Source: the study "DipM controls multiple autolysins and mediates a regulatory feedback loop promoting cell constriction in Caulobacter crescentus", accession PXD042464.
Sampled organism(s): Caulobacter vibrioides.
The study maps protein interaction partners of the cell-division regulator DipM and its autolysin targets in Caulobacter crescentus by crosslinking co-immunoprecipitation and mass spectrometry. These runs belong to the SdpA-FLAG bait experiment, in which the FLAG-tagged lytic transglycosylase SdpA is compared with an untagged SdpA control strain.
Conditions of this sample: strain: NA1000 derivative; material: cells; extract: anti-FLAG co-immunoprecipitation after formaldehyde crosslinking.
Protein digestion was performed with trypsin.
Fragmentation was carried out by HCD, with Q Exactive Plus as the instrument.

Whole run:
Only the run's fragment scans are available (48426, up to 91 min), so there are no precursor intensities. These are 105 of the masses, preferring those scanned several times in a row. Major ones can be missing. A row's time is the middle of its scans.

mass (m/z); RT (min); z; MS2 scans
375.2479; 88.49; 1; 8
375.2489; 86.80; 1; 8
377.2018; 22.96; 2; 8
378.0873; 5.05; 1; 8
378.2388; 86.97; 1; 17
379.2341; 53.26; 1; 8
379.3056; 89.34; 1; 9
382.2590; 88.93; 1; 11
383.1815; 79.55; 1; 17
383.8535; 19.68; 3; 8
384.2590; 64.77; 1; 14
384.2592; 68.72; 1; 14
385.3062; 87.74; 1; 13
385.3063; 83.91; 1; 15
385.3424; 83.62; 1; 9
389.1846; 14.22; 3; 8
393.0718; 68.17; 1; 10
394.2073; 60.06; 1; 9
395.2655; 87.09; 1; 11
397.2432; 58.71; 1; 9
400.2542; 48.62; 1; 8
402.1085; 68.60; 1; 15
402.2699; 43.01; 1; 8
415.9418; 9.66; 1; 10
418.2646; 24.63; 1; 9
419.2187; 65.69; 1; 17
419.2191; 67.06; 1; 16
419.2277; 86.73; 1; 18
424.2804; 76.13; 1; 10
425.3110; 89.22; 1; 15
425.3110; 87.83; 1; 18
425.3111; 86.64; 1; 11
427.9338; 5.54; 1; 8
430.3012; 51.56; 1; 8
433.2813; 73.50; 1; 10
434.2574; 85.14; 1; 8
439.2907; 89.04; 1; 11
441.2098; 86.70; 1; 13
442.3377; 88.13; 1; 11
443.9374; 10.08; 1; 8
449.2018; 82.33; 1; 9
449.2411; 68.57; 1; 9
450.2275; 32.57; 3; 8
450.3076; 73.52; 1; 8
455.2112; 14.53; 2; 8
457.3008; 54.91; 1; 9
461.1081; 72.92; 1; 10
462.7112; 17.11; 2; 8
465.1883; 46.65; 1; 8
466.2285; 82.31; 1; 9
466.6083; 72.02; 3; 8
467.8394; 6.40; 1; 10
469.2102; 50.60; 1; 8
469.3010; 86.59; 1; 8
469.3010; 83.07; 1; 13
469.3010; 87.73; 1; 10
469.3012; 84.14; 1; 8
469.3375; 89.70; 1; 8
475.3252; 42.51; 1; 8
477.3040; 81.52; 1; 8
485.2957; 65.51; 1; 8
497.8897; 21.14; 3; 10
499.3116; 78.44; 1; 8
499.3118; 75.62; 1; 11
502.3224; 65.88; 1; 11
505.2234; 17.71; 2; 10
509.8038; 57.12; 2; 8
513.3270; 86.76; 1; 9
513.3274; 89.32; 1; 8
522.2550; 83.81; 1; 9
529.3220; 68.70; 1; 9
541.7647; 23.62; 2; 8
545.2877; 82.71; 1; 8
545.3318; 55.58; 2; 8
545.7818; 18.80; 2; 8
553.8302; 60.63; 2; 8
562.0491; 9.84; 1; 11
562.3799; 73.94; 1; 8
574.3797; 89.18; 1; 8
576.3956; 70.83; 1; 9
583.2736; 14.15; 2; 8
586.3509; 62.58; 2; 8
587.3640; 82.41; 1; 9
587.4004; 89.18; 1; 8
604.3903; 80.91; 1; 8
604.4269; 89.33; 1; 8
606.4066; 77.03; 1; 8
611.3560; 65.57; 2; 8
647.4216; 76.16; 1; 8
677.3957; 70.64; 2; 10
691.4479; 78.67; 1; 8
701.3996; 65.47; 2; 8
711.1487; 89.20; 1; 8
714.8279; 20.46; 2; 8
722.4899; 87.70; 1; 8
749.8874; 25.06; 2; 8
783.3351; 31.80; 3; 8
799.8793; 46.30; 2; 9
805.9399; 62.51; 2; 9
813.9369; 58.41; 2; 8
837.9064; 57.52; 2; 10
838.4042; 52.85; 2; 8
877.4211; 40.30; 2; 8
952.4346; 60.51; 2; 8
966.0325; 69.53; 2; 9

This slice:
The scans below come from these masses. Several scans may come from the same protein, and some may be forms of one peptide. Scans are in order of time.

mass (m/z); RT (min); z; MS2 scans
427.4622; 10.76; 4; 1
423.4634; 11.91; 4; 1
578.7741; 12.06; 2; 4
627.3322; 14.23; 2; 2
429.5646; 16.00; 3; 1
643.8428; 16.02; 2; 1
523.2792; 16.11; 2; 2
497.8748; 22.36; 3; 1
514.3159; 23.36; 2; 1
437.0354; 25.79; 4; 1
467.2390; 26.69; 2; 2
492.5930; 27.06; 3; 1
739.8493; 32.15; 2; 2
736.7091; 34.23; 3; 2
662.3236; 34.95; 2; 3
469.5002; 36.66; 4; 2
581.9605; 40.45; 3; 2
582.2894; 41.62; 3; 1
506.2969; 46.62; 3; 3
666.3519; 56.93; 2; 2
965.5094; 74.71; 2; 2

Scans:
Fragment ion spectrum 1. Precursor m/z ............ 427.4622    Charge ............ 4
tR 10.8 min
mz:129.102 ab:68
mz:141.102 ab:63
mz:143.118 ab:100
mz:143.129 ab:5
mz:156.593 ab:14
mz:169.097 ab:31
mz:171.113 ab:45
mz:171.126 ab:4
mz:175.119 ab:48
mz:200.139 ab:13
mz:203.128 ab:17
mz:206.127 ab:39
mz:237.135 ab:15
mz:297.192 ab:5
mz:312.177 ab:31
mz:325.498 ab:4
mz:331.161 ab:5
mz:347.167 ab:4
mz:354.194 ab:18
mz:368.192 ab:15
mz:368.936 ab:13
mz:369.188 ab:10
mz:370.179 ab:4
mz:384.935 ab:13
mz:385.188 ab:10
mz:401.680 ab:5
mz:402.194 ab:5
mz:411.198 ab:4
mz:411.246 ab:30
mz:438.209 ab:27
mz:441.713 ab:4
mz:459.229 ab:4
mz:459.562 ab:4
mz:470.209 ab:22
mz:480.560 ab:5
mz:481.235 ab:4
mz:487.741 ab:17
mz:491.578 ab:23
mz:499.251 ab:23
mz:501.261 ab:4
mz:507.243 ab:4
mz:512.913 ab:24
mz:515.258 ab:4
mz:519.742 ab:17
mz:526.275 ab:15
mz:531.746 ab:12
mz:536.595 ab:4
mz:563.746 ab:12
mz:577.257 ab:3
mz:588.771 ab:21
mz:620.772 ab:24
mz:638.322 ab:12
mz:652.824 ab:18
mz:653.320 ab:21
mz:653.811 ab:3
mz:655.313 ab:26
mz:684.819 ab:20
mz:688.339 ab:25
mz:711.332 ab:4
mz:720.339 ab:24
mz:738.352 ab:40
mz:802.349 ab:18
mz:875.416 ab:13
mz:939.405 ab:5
Identified fragments: 141.102 -> internal-AP-CO, 143.118 -> a2, 156.593 -> y2 2+, 169.097 -> internal-AP, 171.113 -> b2, 175.119 -> y1, 200.139 -> internal-AK, 206.127 -> y3 2+, 237.135 -> internal-VH, 297.192 -> internal-PAK, 312.177 -> y2, 331.161 -> internal-KSD, 384.935 -> y13 4+, 385.188 -> y13 4+ 13C, 401.680 -> y6 2+, 411.246 -> y3, 438.209 -> y7-CH4SO 2+, 470.209 -> y7 2+, 480.560 -> y12 3+, 487.741 -> y8-CH4SO 2+, 499.251 -> internal-PAKSD, 512.913 -> y13 3+, 519.742 -> y8 2+, 526.275 -> y4, 536.595 -> y14 3+, 577.257 -> y9 2+, 588.771 -> y10-CH4SO 2+, 620.772 -> y10 2+, 652.824 -> y11-CH4SO 2+, 653.320 -> y11-CH4SO 2+ 13C, 655.313 -> y5, 684.819 -> y11 2+, 688.339 -> y12-CH4SO 2+, 711.332 -> y12-H2O 2+, 720.339 -> y12 2+, 738.352 -> y6-CH4SO, 802.349 -> y6, 875.416 -> y7-CH4SO, 939.405 -> y7
Sequence: VAPAKSDVHM(ox)EDVHR
Confidence in the match: 99%

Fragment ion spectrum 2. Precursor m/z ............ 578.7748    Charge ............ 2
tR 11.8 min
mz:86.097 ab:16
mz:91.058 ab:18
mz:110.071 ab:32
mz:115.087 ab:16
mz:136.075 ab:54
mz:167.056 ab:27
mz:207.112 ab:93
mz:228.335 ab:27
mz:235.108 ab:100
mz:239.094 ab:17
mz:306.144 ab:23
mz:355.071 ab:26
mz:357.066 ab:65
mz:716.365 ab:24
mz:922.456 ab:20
Identified fragments: 136.075 -> imm(Y), 207.112 -> a2, 235.108 -> b2, 306.144 -> b3, 716.365 -> y7-CH4SO, 922.456 -> y9
Sequence: AYAAM(ox)TTNAAR
Confidence in the match: 60%

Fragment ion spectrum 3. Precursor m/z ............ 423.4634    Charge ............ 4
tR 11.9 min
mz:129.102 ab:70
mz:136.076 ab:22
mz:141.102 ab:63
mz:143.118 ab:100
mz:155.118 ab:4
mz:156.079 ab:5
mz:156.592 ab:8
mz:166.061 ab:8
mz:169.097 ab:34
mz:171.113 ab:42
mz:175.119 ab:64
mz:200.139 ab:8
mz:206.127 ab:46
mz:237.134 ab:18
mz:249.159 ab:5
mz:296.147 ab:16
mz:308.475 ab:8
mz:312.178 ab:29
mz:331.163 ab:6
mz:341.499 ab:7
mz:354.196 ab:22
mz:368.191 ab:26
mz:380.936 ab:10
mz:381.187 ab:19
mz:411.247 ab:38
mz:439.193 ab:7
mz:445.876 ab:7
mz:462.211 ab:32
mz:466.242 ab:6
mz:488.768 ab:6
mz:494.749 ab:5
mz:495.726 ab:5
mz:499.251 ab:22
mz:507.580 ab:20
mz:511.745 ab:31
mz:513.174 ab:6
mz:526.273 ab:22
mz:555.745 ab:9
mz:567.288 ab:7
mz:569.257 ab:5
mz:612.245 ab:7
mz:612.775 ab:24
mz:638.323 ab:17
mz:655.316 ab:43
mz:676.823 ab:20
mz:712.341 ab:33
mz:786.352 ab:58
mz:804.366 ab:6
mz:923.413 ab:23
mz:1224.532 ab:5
Against scan 1, the neutral mass is about 16.00 Da lighter. The peaks in common include that scan's b2, y1, y2, y2 2+, y3, y3 2+, y4 and y5. Moved by the same mass, divided by the ion's charge: scan 1's y6 to 786.352, y7 to 923.413, y7 2+ to 462.211, y8 2+ to 511.745, y9 2+ to 569.257.
Identified fragments: 141.102 -> internal-AP-CO, 143.118 -> a2, 156.592 -> y2 2+, 169.097 -> internal-AP, 171.113 -> b2, 175.119 -> y1, 200.139 -> internal-AK, 206.127 -> y3 2+, 237.134 -> internal-VH, 308.475 -> y7 3+, 312.178 -> y2, 331.163 -> internal-KSD, 341.499 -> y8 3+, 380.936 -> y13 4+, 411.247 -> y3, 439.193 -> internal-SDVH, 462.211 -> y7 2+, 499.251 -> internal-PAKSD, 507.580 -> y13 3+, 511.745 -> y8 2+, 513.174 -> internal-HMED, 526.273 -> y4, 569.257 -> y9 2+, 612.775 -> y10 2+, 655.316 -> y5, 676.823 -> y11 2+, 712.341 -> y12 2+, 786.352 -> y6, 923.413 -> y7, 1224.532 -> y10
Sequence: VAPAKSDVHMEDVHR
Confidence in the match: 99%

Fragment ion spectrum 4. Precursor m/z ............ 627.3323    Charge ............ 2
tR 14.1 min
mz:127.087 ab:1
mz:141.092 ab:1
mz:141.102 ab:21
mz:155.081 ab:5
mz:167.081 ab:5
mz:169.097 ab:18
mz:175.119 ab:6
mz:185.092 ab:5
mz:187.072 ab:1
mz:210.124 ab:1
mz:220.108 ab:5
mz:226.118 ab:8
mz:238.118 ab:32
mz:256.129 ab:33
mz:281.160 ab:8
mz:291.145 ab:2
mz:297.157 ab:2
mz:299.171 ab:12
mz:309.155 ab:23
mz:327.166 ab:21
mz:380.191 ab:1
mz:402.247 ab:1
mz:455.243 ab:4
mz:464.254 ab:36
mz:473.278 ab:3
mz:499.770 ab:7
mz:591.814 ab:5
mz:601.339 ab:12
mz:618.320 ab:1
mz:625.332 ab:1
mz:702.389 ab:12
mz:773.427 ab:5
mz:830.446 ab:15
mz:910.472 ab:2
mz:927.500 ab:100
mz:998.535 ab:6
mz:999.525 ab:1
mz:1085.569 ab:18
Identified fragments: no assignments
Sequence: not identified

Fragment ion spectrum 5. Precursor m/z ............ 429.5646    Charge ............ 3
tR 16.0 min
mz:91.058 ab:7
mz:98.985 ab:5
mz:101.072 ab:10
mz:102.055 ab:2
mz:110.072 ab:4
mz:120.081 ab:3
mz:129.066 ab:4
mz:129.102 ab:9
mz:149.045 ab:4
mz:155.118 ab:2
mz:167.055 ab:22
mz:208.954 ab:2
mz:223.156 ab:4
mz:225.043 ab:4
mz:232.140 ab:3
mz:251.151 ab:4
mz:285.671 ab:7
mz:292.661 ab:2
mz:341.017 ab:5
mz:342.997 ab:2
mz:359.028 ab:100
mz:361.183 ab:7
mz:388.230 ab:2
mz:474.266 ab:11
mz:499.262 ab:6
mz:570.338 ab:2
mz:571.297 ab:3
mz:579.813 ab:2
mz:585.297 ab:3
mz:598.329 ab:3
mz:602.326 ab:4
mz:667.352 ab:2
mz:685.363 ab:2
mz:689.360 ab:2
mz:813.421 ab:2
Identified fragments: 101.072 -> a2, 102.055 -> imm(E), 129.066 -> b2, 232.140 -> y2, 292.661 -> y5-H2O 2+, 361.183 -> y3, 474.266 -> y4, 499.262 -> b5, 570.338 -> a6, 571.297 -> y10-NH3 2+, 579.813 -> y10 2+, 585.297 -> y5-NH3, 598.329 -> b6, 602.326 -> y5, 667.352 -> b7-H2O, 685.363 -> b7, 689.360 -> y6, 813.421 -> b8
Sequence: GAVRDVSQIERG
Confidence in the match: 99%

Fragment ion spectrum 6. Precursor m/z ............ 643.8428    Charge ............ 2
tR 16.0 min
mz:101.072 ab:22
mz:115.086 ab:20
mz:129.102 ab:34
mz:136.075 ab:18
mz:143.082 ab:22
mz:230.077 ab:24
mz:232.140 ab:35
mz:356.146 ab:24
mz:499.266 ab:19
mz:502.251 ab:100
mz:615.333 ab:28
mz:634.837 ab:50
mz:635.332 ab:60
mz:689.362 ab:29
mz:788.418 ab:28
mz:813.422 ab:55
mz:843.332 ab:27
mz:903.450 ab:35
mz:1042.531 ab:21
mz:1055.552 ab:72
Same neutral mass as scan 5, in a different charge state and at about the same time. Shared peaks include scan 5's b5, b8, y2 and y6.
Identified fragments: 101.072 -> a2, 232.140 -> y2, 499.266 -> b5, 615.333 -> y11 2+, 634.837 -> precursor-H2O 2+, 635.332 -> precursor-NH3 2+, 689.362 -> y6, 788.418 -> y7, 813.422 -> b8, 903.450 -> y8, 1042.531 -> y9-NH3, 1055.552 -> b10
Sequence: GAVRDVSQIERG
Confidence in the match: 99%

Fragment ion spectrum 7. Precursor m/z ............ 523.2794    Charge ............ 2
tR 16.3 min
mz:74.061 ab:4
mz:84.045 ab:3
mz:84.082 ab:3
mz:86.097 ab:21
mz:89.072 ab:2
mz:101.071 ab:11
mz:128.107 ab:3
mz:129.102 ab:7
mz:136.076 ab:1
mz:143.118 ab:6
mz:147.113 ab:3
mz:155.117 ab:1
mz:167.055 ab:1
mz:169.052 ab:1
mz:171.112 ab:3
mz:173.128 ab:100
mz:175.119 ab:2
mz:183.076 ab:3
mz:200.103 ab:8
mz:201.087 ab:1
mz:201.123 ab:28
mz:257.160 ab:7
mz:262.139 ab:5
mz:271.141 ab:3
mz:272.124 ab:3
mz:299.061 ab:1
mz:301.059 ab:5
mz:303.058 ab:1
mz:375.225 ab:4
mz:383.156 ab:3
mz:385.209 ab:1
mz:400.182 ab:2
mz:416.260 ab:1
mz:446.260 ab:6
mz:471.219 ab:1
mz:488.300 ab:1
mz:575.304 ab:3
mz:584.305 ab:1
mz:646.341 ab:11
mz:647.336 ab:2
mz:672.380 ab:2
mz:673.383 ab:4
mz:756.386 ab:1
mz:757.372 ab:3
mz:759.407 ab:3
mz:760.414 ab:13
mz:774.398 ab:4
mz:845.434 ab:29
Identified fragments: 74.061 -> a1, 84.045 -> imm(E-H2O), 84.082 -> imm(K-NH3), 86.097 -> imm(L/I), 101.071 -> imm(Q), 129.102 -> y1-H2O, 143.118 -> internal-VA-CO, 147.113 -> y1, 171.112 -> internal-VA, 173.128 -> a2, 183.076 -> internal-AE-H2O, 200.103 -> internal-AQ, 201.087 -> internal-AE, 201.123 -> b2, 262.139 -> y2, 271.141 -> internal-AQA, 272.124 -> internal-AEA, 375.225 -> y3, 385.209 -> internal-AEAL, 400.182 -> internal-AQAE, 446.260 -> y4, 575.304 -> y5, 646.341 -> y6, 756.386 -> y7-H2O, 757.372 -> y7-NH3, 774.398 -> y7, 845.434 -> y8
Sequence: TVAQAEALDK
Confidence in the match: 99%

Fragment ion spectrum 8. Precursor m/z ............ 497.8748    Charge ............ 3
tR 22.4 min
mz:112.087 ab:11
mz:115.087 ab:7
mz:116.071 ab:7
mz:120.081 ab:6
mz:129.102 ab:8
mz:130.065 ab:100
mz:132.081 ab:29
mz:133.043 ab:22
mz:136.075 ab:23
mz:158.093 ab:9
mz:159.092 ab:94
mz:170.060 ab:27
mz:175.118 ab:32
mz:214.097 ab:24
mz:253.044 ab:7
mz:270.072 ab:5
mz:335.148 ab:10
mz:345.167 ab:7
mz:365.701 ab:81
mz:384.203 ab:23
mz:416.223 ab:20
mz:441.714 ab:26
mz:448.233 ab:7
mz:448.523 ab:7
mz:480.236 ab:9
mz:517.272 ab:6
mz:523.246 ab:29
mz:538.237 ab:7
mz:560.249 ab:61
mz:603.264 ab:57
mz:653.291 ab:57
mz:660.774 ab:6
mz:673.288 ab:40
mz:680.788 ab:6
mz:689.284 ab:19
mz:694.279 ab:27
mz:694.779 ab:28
Identified fragments: 112.087 -> imm(R-NH3), 133.043 -> imm(C(cam)), 136.075 -> imm(Y), 158.093 -> y1-NH3, 175.118 -> y1, 270.072 -> b3-NH3, 335.148 -> y2, 384.203 -> y5 2+, 441.714 -> y6 2+, 448.233 -> y3, 523.246 -> y7 2+, 603.264 -> y8 2+, 660.774 -> y9 2+, 689.284 -> y10 2+
Sequence: NGDC(cam)YDRYLC(cam)R
Confidence in the match: 99%

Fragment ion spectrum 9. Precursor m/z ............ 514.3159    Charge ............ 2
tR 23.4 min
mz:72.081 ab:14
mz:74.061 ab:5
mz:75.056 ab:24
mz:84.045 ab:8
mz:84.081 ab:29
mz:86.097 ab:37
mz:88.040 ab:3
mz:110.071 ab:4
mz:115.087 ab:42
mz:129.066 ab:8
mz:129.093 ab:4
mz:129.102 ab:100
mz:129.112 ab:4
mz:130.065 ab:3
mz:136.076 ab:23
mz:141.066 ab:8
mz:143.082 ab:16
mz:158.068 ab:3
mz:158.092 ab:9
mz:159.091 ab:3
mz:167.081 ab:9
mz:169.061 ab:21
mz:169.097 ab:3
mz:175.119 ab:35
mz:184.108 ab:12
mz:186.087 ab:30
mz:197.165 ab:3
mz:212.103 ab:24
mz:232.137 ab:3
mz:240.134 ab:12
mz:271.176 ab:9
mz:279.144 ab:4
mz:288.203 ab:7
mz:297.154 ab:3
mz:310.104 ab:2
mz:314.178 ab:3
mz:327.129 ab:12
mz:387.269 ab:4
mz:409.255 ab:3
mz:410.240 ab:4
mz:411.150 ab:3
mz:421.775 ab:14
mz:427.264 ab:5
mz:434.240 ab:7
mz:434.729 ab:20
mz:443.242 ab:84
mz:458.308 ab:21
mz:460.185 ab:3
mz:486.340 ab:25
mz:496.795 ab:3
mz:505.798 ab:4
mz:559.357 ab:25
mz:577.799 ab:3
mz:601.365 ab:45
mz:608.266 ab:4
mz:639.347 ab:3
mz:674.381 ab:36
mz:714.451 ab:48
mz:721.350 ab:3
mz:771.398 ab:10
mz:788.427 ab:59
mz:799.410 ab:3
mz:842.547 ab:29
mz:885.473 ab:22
Identified fragments: 72.081 -> imm(V), 84.045 -> imm(Q-NH3), 84.081 -> imm(K-NH3), 86.097 -> imm(L/I), 88.040 -> imm(D), 129.112 -> imm(R), 158.092 -> a2, 169.061 -> b2-NH3, 175.119 -> y1, 186.087 -> b2, 271.176 -> y2-NH3, 288.203 -> y2, 297.154 -> b3-NH3, 314.178 -> b3, 387.269 -> y3, 409.255 -> b4-H2O, 410.240 -> b4-NH3, 421.775 -> y7 2+, 427.264 -> b4, 486.340 -> y4, 505.798 -> precursor-NH3 2+, 601.365 -> y5, 714.451 -> y6, 842.547 -> y7
Sequence: GQKIDVVLR
Confidence in the match: 99%
Probably co-isolated: AAPNDTGLLR/2 at m/z 514.28, with 143.082 -> b2, 240.134 -> b3, 458.308 -> y4, 559.357 -> y5, 674.381 -> y6, 788.427 -> y7, 885.473 -> y8

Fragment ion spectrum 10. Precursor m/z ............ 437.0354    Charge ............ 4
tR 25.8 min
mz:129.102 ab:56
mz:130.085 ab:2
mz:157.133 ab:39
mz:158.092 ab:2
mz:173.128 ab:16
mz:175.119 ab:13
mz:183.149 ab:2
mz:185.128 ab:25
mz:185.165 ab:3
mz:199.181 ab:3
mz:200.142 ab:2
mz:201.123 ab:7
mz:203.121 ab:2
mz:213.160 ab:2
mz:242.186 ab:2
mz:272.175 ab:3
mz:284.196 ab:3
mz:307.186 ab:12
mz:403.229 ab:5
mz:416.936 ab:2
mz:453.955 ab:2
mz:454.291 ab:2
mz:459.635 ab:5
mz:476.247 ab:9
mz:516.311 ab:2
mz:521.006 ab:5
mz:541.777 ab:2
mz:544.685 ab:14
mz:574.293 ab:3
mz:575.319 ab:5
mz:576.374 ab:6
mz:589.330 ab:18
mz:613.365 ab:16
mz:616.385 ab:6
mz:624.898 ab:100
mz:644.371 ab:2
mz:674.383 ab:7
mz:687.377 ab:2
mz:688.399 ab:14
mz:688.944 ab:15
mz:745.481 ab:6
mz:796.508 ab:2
Identified fragments: 157.133 -> a2, 158.092 -> y1-NH3, 175.119 -> y1, 185.128 -> b2, 185.165 -> internal-LV-CO, 213.160 -> internal-LV, 242.186 -> internal-IK, 284.196 -> internal-ALV, 416.936 -> y11 3+, 459.635 -> y12 3+, 521.006 -> y14 3+, 544.685 -> y15 3+, 576.374 -> y10 2+, 616.385 -> y11-NH3 2+, 624.898 -> y11 2+, 688.944 -> y12 2+, 745.481 -> y13 2+, 796.508 -> y7
Sequence: LAAIKPAKRPQLALVR
Confidence in the match: 99%

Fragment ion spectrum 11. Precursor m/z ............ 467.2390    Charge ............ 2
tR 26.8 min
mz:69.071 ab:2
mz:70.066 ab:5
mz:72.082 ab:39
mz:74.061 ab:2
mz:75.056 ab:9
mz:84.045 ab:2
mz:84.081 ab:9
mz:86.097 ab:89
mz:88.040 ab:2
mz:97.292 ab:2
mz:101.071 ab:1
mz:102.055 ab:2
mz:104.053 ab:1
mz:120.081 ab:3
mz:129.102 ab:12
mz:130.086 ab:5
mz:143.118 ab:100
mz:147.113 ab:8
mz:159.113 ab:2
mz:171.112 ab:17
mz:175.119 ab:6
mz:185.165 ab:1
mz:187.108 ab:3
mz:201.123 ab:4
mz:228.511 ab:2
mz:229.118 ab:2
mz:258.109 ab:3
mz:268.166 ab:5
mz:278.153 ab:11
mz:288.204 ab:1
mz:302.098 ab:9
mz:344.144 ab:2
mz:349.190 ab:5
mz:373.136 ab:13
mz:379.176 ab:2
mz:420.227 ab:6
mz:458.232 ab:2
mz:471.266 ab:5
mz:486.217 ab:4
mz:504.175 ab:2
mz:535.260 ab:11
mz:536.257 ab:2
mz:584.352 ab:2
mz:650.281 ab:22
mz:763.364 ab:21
Identified fragments: 84.081 -> imm(K-NH3), 86.097 -> imm(L/I), 88.040 -> imm(D), 104.053 -> imm(M), 129.102 -> y1-H2O, 130.086 -> y1-NH3, 143.118 -> a2, 147.113 -> y1, 171.112 -> b2, 201.123 -> internal-ID-CO, 229.118 -> internal-ID, 258.109 -> internal-DAA, 278.153 -> y2, 302.098 -> internal-DDA, 344.144 -> internal-IDD, 349.190 -> y3, 373.136 -> internal-DDAA, 420.227 -> y4, 458.232 -> precursor-H2O 2+, 650.281 -> y6, 763.364 -> y7
Sequence: GIIDDAAMK
Confidence in the match: 99%

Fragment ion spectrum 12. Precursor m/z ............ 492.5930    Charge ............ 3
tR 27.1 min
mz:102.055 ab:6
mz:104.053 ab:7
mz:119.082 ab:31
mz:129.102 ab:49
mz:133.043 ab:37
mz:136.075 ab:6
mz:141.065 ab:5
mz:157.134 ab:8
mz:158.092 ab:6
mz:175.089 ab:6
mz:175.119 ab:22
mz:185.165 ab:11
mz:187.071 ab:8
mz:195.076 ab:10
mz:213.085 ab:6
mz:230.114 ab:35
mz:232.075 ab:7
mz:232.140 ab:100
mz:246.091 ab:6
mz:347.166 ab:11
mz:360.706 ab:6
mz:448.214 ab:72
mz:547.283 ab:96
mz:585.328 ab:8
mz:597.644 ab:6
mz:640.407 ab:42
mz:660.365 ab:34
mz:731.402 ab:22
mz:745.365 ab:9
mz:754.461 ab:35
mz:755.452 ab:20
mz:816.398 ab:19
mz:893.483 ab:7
Identified fragments: 133.043 -> imm(C(cam)), 158.092 -> y1-NH3, 175.119 -> y1, 232.075 -> internal-AC(cam), 232.140 -> y2, 347.166 -> y3, 448.214 -> y4, 547.283 -> y5, 585.328 -> b7, 660.365 -> y6, 731.402 -> y7, 745.365 -> b8, 816.398 -> b9
Sequence: SKGLGAAC(cam)ALVTDGR
Confidence in the match: 99%

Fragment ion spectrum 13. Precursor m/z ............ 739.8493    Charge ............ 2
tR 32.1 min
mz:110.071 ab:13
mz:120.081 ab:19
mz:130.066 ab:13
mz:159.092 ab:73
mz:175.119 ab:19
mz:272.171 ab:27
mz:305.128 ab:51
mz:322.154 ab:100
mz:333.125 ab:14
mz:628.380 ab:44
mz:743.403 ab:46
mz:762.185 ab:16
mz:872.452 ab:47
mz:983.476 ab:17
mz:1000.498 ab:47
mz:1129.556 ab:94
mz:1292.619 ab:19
Identified fragments: 159.092 -> imm(W), 175.119 -> y1, 272.171 -> y2, 322.154 -> a2, 628.380 -> y6, 743.403 -> y7, 872.452 -> y8, 983.476 -> y9-NH3, 1000.498 -> y9, 1129.556 -> y10, 1292.619 -> y11
Sequence: WYEQEDATALPR
Confidence in the match: 99%

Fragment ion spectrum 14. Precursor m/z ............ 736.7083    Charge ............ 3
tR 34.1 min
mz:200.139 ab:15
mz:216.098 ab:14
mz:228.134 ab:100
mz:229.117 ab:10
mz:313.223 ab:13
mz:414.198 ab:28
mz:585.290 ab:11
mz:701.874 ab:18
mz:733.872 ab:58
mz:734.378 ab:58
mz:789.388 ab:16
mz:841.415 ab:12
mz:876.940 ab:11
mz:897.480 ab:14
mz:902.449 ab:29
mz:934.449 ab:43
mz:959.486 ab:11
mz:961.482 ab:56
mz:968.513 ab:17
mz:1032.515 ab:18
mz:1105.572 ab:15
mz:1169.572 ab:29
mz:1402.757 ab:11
Identified fragments: 200.139 -> a3, 216.098 -> internal-SQ, 228.134 -> b3, 229.117 -> internal-ID, 414.198 -> internal-SQPT, 585.290 -> y11 2+, 701.874 -> y14-CH4SO 2+, 733.872 -> y14 2+, 734.378 -> y14 2+ 13C, 789.388 -> y15-NH3 2+, 841.415 -> y16 2+, 876.940 -> y17 2+, 897.480 -> y9-CH4SO, 902.449 -> y18-CH4SO 2+, 934.449 -> y18 2+, 961.482 -> y9, 968.513 -> y10-CH4SO, 1032.515 -> y10, 1105.572 -> y11-CH4SO, 1169.572 -> y11
Sequence: GGLIDASQPTVHAPTM(ox)GEALAR
Confidence in the match: 90%

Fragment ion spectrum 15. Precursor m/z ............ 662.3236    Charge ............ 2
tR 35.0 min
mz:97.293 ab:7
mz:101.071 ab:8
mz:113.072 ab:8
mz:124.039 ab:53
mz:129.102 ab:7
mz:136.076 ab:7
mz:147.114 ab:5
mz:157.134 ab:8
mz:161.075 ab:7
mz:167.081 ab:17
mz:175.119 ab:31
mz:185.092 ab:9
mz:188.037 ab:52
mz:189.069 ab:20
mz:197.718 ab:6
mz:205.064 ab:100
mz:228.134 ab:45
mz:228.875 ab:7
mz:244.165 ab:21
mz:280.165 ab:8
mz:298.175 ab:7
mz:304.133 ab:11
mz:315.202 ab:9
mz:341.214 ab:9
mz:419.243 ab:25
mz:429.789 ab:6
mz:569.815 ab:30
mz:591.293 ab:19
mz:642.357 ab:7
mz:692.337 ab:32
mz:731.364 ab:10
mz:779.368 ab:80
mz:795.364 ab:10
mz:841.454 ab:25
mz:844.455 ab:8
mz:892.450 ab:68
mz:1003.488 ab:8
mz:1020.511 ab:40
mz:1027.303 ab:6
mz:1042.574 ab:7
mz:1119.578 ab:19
Identified fragments: 101.071 -> imm(Q), 175.119 -> y1, 205.064 -> b2, 228.134 -> internal-VQ, 304.133 -> b3, 419.243 -> y3, 591.293 -> y5, 692.337 -> y6, 779.368 -> y7, 892.450 -> y8, 1003.488 -> y9-NH3, 1020.511 -> y9, 1119.578 -> y10
Sequence: GM(ox)VQLSTGDMLR
Confidence in the match: 99%

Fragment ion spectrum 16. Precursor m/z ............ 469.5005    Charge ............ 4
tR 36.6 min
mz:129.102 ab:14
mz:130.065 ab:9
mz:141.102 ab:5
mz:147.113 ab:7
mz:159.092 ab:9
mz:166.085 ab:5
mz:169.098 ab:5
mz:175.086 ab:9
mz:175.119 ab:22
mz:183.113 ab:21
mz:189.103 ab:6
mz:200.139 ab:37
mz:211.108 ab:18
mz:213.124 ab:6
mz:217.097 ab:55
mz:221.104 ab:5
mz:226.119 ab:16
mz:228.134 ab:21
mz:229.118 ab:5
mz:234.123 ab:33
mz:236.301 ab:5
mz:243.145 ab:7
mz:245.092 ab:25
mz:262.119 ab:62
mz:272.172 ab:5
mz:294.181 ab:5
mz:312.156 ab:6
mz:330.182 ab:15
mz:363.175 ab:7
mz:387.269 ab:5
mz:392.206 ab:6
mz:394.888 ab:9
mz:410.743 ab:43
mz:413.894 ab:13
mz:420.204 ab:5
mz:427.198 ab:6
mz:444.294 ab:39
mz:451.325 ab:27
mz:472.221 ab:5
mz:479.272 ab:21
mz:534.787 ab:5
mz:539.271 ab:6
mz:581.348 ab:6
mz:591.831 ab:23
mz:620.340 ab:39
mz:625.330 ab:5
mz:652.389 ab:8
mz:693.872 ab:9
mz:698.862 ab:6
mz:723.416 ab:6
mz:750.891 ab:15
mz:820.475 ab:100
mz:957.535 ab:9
Identified fragments: 141.102 -> internal-PA-CO, 169.098 -> internal-PA, 175.119 -> y1, 200.139 -> internal-NI-CO, 226.119 -> internal-PQ, 228.134 -> internal-NI, 234.123 -> a2, 245.092 -> b2-NH3, 262.119 -> b2, 363.175 -> internal-PQH, 387.269 -> y3, 394.888 -> y11 3+, 410.743 -> y8 2+, 413.894 -> y12 3+, 444.294 -> y4, 472.221 -> b4-NH3, 479.272 -> y9 2+, 534.787 -> y10-NH3 2+, 581.348 -> y5, 591.831 -> y11 2+, 620.340 -> y12 2+, 652.389 -> y6, 693.872 -> y13 2+, 723.416 -> y7, 750.891 -> y14 2+, 820.475 -> y8, 957.535 -> y9
Sequence: FNINFGPQHPAAHGVLR
Confidence in the match: 99%

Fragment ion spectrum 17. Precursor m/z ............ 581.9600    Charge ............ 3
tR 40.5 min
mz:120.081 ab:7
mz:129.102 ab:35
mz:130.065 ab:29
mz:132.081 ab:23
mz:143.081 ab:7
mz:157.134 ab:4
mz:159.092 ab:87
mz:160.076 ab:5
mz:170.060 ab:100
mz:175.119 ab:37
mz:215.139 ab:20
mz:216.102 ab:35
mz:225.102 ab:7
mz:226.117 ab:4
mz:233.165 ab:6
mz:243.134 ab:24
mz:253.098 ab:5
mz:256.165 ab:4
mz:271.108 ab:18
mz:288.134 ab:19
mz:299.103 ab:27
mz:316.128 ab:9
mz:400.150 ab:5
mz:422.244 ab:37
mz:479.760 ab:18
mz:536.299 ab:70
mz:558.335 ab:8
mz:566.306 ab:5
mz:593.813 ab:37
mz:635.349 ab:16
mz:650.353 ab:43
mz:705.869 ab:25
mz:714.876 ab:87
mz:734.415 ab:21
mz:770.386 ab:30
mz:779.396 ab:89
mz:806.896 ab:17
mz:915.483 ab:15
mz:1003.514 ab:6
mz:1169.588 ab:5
Identified fragments: 159.092 -> imm(W), 175.119 -> y1, 215.139 -> internal-EL-CO, 243.134 -> internal-EL, 288.134 -> a2, 316.128 -> b2, 422.244 -> y7 2+, 479.760 -> y8 2+, 536.299 -> y9 2+, 558.335 -> y5, 593.813 -> y10 2+, 650.353 -> y11 2+, 705.869 -> y12-H2O 2+, 714.876 -> y12 2+, 770.386 -> y13-H2O 2+, 779.396 -> y13 2+, 1169.588 -> y10-NH3
Sequence: WEELDLDRENGVIR
Confidence in the match: 99%

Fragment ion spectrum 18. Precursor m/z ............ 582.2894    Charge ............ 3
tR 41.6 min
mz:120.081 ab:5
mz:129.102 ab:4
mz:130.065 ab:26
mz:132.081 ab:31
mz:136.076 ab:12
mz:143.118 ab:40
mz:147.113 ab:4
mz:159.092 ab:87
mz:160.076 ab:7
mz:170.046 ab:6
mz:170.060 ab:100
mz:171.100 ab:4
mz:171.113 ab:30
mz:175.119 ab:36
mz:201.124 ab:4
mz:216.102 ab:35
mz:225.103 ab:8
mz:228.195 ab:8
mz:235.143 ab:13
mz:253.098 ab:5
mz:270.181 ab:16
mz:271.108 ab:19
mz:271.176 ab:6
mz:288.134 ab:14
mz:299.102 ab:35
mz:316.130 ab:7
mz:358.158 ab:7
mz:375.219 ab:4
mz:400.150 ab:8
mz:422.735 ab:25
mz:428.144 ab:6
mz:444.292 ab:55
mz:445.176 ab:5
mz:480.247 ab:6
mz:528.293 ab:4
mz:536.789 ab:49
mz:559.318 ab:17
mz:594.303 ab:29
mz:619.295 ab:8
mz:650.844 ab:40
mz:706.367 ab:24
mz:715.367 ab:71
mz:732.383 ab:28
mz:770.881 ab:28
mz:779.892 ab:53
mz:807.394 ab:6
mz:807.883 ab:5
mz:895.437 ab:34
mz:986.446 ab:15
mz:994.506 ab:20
Compared with scan 17, this peptide measures about 0.99 Da heavier. Shared peaks include scan 17's b2 and y1. Shifted by that mass, divided by the ion's charge: that scan's y5 to 559.318, y7 2+ to 422.735, y8 2+ to 480.247, y9 2+ to 536.789, y10 2+ to 594.303.
Identified fragments: 159.092 -> imm(W), 175.119 -> y1, 270.181 -> internal-GVI, 271.176 -> y2-NH3, 288.134 -> a2, 316.130 -> b2, 358.158 -> internal-ELD, 422.735 -> y7 2+, 444.292 -> y4, 445.176 -> b3, 480.247 -> y8 2+, 536.789 -> y9 2+, 559.318 -> y5, 594.303 -> y10 2+, 650.844 -> y11 2+, 706.367 -> y12-H2O 2+, 715.367 -> y12 2+, 770.881 -> y13-H2O 2+, 779.892 -> y13 2+
Sequence: WEELDLDREN(deam)GVIR
Confidence in the match: 99%

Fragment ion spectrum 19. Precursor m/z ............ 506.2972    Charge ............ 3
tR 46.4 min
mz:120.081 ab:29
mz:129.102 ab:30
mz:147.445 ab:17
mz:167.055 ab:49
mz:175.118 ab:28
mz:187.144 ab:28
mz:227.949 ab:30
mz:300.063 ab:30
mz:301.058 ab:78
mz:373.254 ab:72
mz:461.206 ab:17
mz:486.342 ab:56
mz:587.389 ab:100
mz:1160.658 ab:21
Identified fragments: 120.081 -> imm(F), 175.118 -> y1, 373.254 -> y3, 486.342 -> y4, 587.389 -> y5, 1160.658 -> y10
Sequence: VEKPFSEITIVVR
Confidence in the match: 90%

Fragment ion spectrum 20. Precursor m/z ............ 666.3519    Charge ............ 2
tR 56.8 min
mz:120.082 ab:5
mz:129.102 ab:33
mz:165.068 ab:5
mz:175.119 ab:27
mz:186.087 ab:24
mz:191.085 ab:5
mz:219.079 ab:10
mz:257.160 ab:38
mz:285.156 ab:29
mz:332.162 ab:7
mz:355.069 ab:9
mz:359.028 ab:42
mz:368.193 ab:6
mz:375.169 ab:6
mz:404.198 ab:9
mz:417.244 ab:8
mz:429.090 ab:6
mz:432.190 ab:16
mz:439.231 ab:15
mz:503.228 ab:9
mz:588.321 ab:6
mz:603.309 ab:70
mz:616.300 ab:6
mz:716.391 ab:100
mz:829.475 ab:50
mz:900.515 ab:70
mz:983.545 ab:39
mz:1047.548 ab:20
Identified fragments: 175.119 -> y1, 186.087 -> b3, 191.085 -> internal-M(ox)A-CO, 219.079 -> internal-M(ox)A, 257.160 -> a4, 285.156 -> b4, 332.162 -> internal-M(ox)AI, 368.193 -> b5-CH4SO, 375.169 -> internal-GVM(ox)A, 404.198 -> a5, 417.244 -> y3, 432.190 -> b5, 439.231 -> b6-CH4SO, 503.228 -> b6, 603.309 -> y5, 716.391 -> y6, 829.475 -> y7, 900.515 -> y8, 983.545 -> y9-CH4SO, 1047.548 -> y9
Sequence: AGGVM(ox)AILGELER
Confidence in the match: 99%

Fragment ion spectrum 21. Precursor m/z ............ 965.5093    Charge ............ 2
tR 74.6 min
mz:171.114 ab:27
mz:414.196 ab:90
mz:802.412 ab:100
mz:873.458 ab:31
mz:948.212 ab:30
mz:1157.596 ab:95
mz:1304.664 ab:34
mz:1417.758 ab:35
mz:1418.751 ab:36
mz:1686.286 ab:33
Identified fragments: 171.114 -> internal-GL, 414.196 -> b5, 802.412 -> y7, 873.458 -> y8, 1157.596 -> y11, 1304.664 -> y12, 1417.758 -> y13, 1418.751 -> y13 13C
Sequence: DGGLAVLFGNLAPEGC(cam)IVK
Confidence in the match: 90%

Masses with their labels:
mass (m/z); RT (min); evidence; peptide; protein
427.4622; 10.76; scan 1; VAPAKSDVHM(ox)EDVHR; ilvD
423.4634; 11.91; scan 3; VAPAKSDVHMEDVHR; ilvD
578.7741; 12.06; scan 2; AYAAM(ox)TTNAAR (uncertain); ilvD, if the peptide is right
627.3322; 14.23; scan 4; unknown; -
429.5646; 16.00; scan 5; GAVRDVSQIERG; ilvD
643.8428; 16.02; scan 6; GAVRDVSQIERG; ilvD
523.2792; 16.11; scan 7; TVAQAEALDK; adk
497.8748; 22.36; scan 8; NGDC(cam)YDRYLC(cam)R; nuoD
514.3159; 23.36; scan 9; GQKIDVVLR; adk
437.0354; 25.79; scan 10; LAAIKPAKRPQLALVR; Ribonucleoside-diphosphate reductase (A0A0H3CC10)
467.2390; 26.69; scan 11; GIIDDAAMK; 3-hydroxybutyryl-CoA dehydrogenase (A0A0H3C7Q1)
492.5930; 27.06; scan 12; SKGLGAAC(cam)ALVTDGR; ilvD
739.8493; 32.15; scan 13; WYEQEDATALPR; ilvD
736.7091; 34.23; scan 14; GGLIDASQPTVHAPTM(ox)GEALAR; ilvD
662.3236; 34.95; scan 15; GM(ox)VQLSTGDMLR; adk
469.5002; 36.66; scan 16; FNINFGPQHPAAHGVLR; nuoD
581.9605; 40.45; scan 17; WEELDLDRENGVIR; ilvD
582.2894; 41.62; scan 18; WEELDLDREN(deam)GVIR; ilvD
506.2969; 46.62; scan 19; VEKPFSEITIVVR; rplV
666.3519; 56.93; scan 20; AGGVM(ox)AILGELER; ilvD
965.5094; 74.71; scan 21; DGGLAVLFGNLAPEGC(cam)IVK; ilvD

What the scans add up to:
- Scans 1, 3, 5, 6, 12, 13, 14, 17, 18, 20 and 21: 8 peptides of Dihydroxy-acid dehydratase (ilvD, B8H367). These scans cover residues 246-257, 314-363, 397-410, 419-437, 501-515 and 606-617 of its 617 residues. Scan 2 may belong here too.
- Scans 7, 9 and 15: 3 peptides of Adenylate kinase (adk, B8H4F5). These scans cover residues 25-36, 89-98 and 104-112 of its 191 residues.
- Scans 8 and 16: 2 peptides of NADH-quinone oxidoreductase subunit D (nuoD, Q9A6X4). These scans cover residues 13-29 and 256-266 of its 398 residues.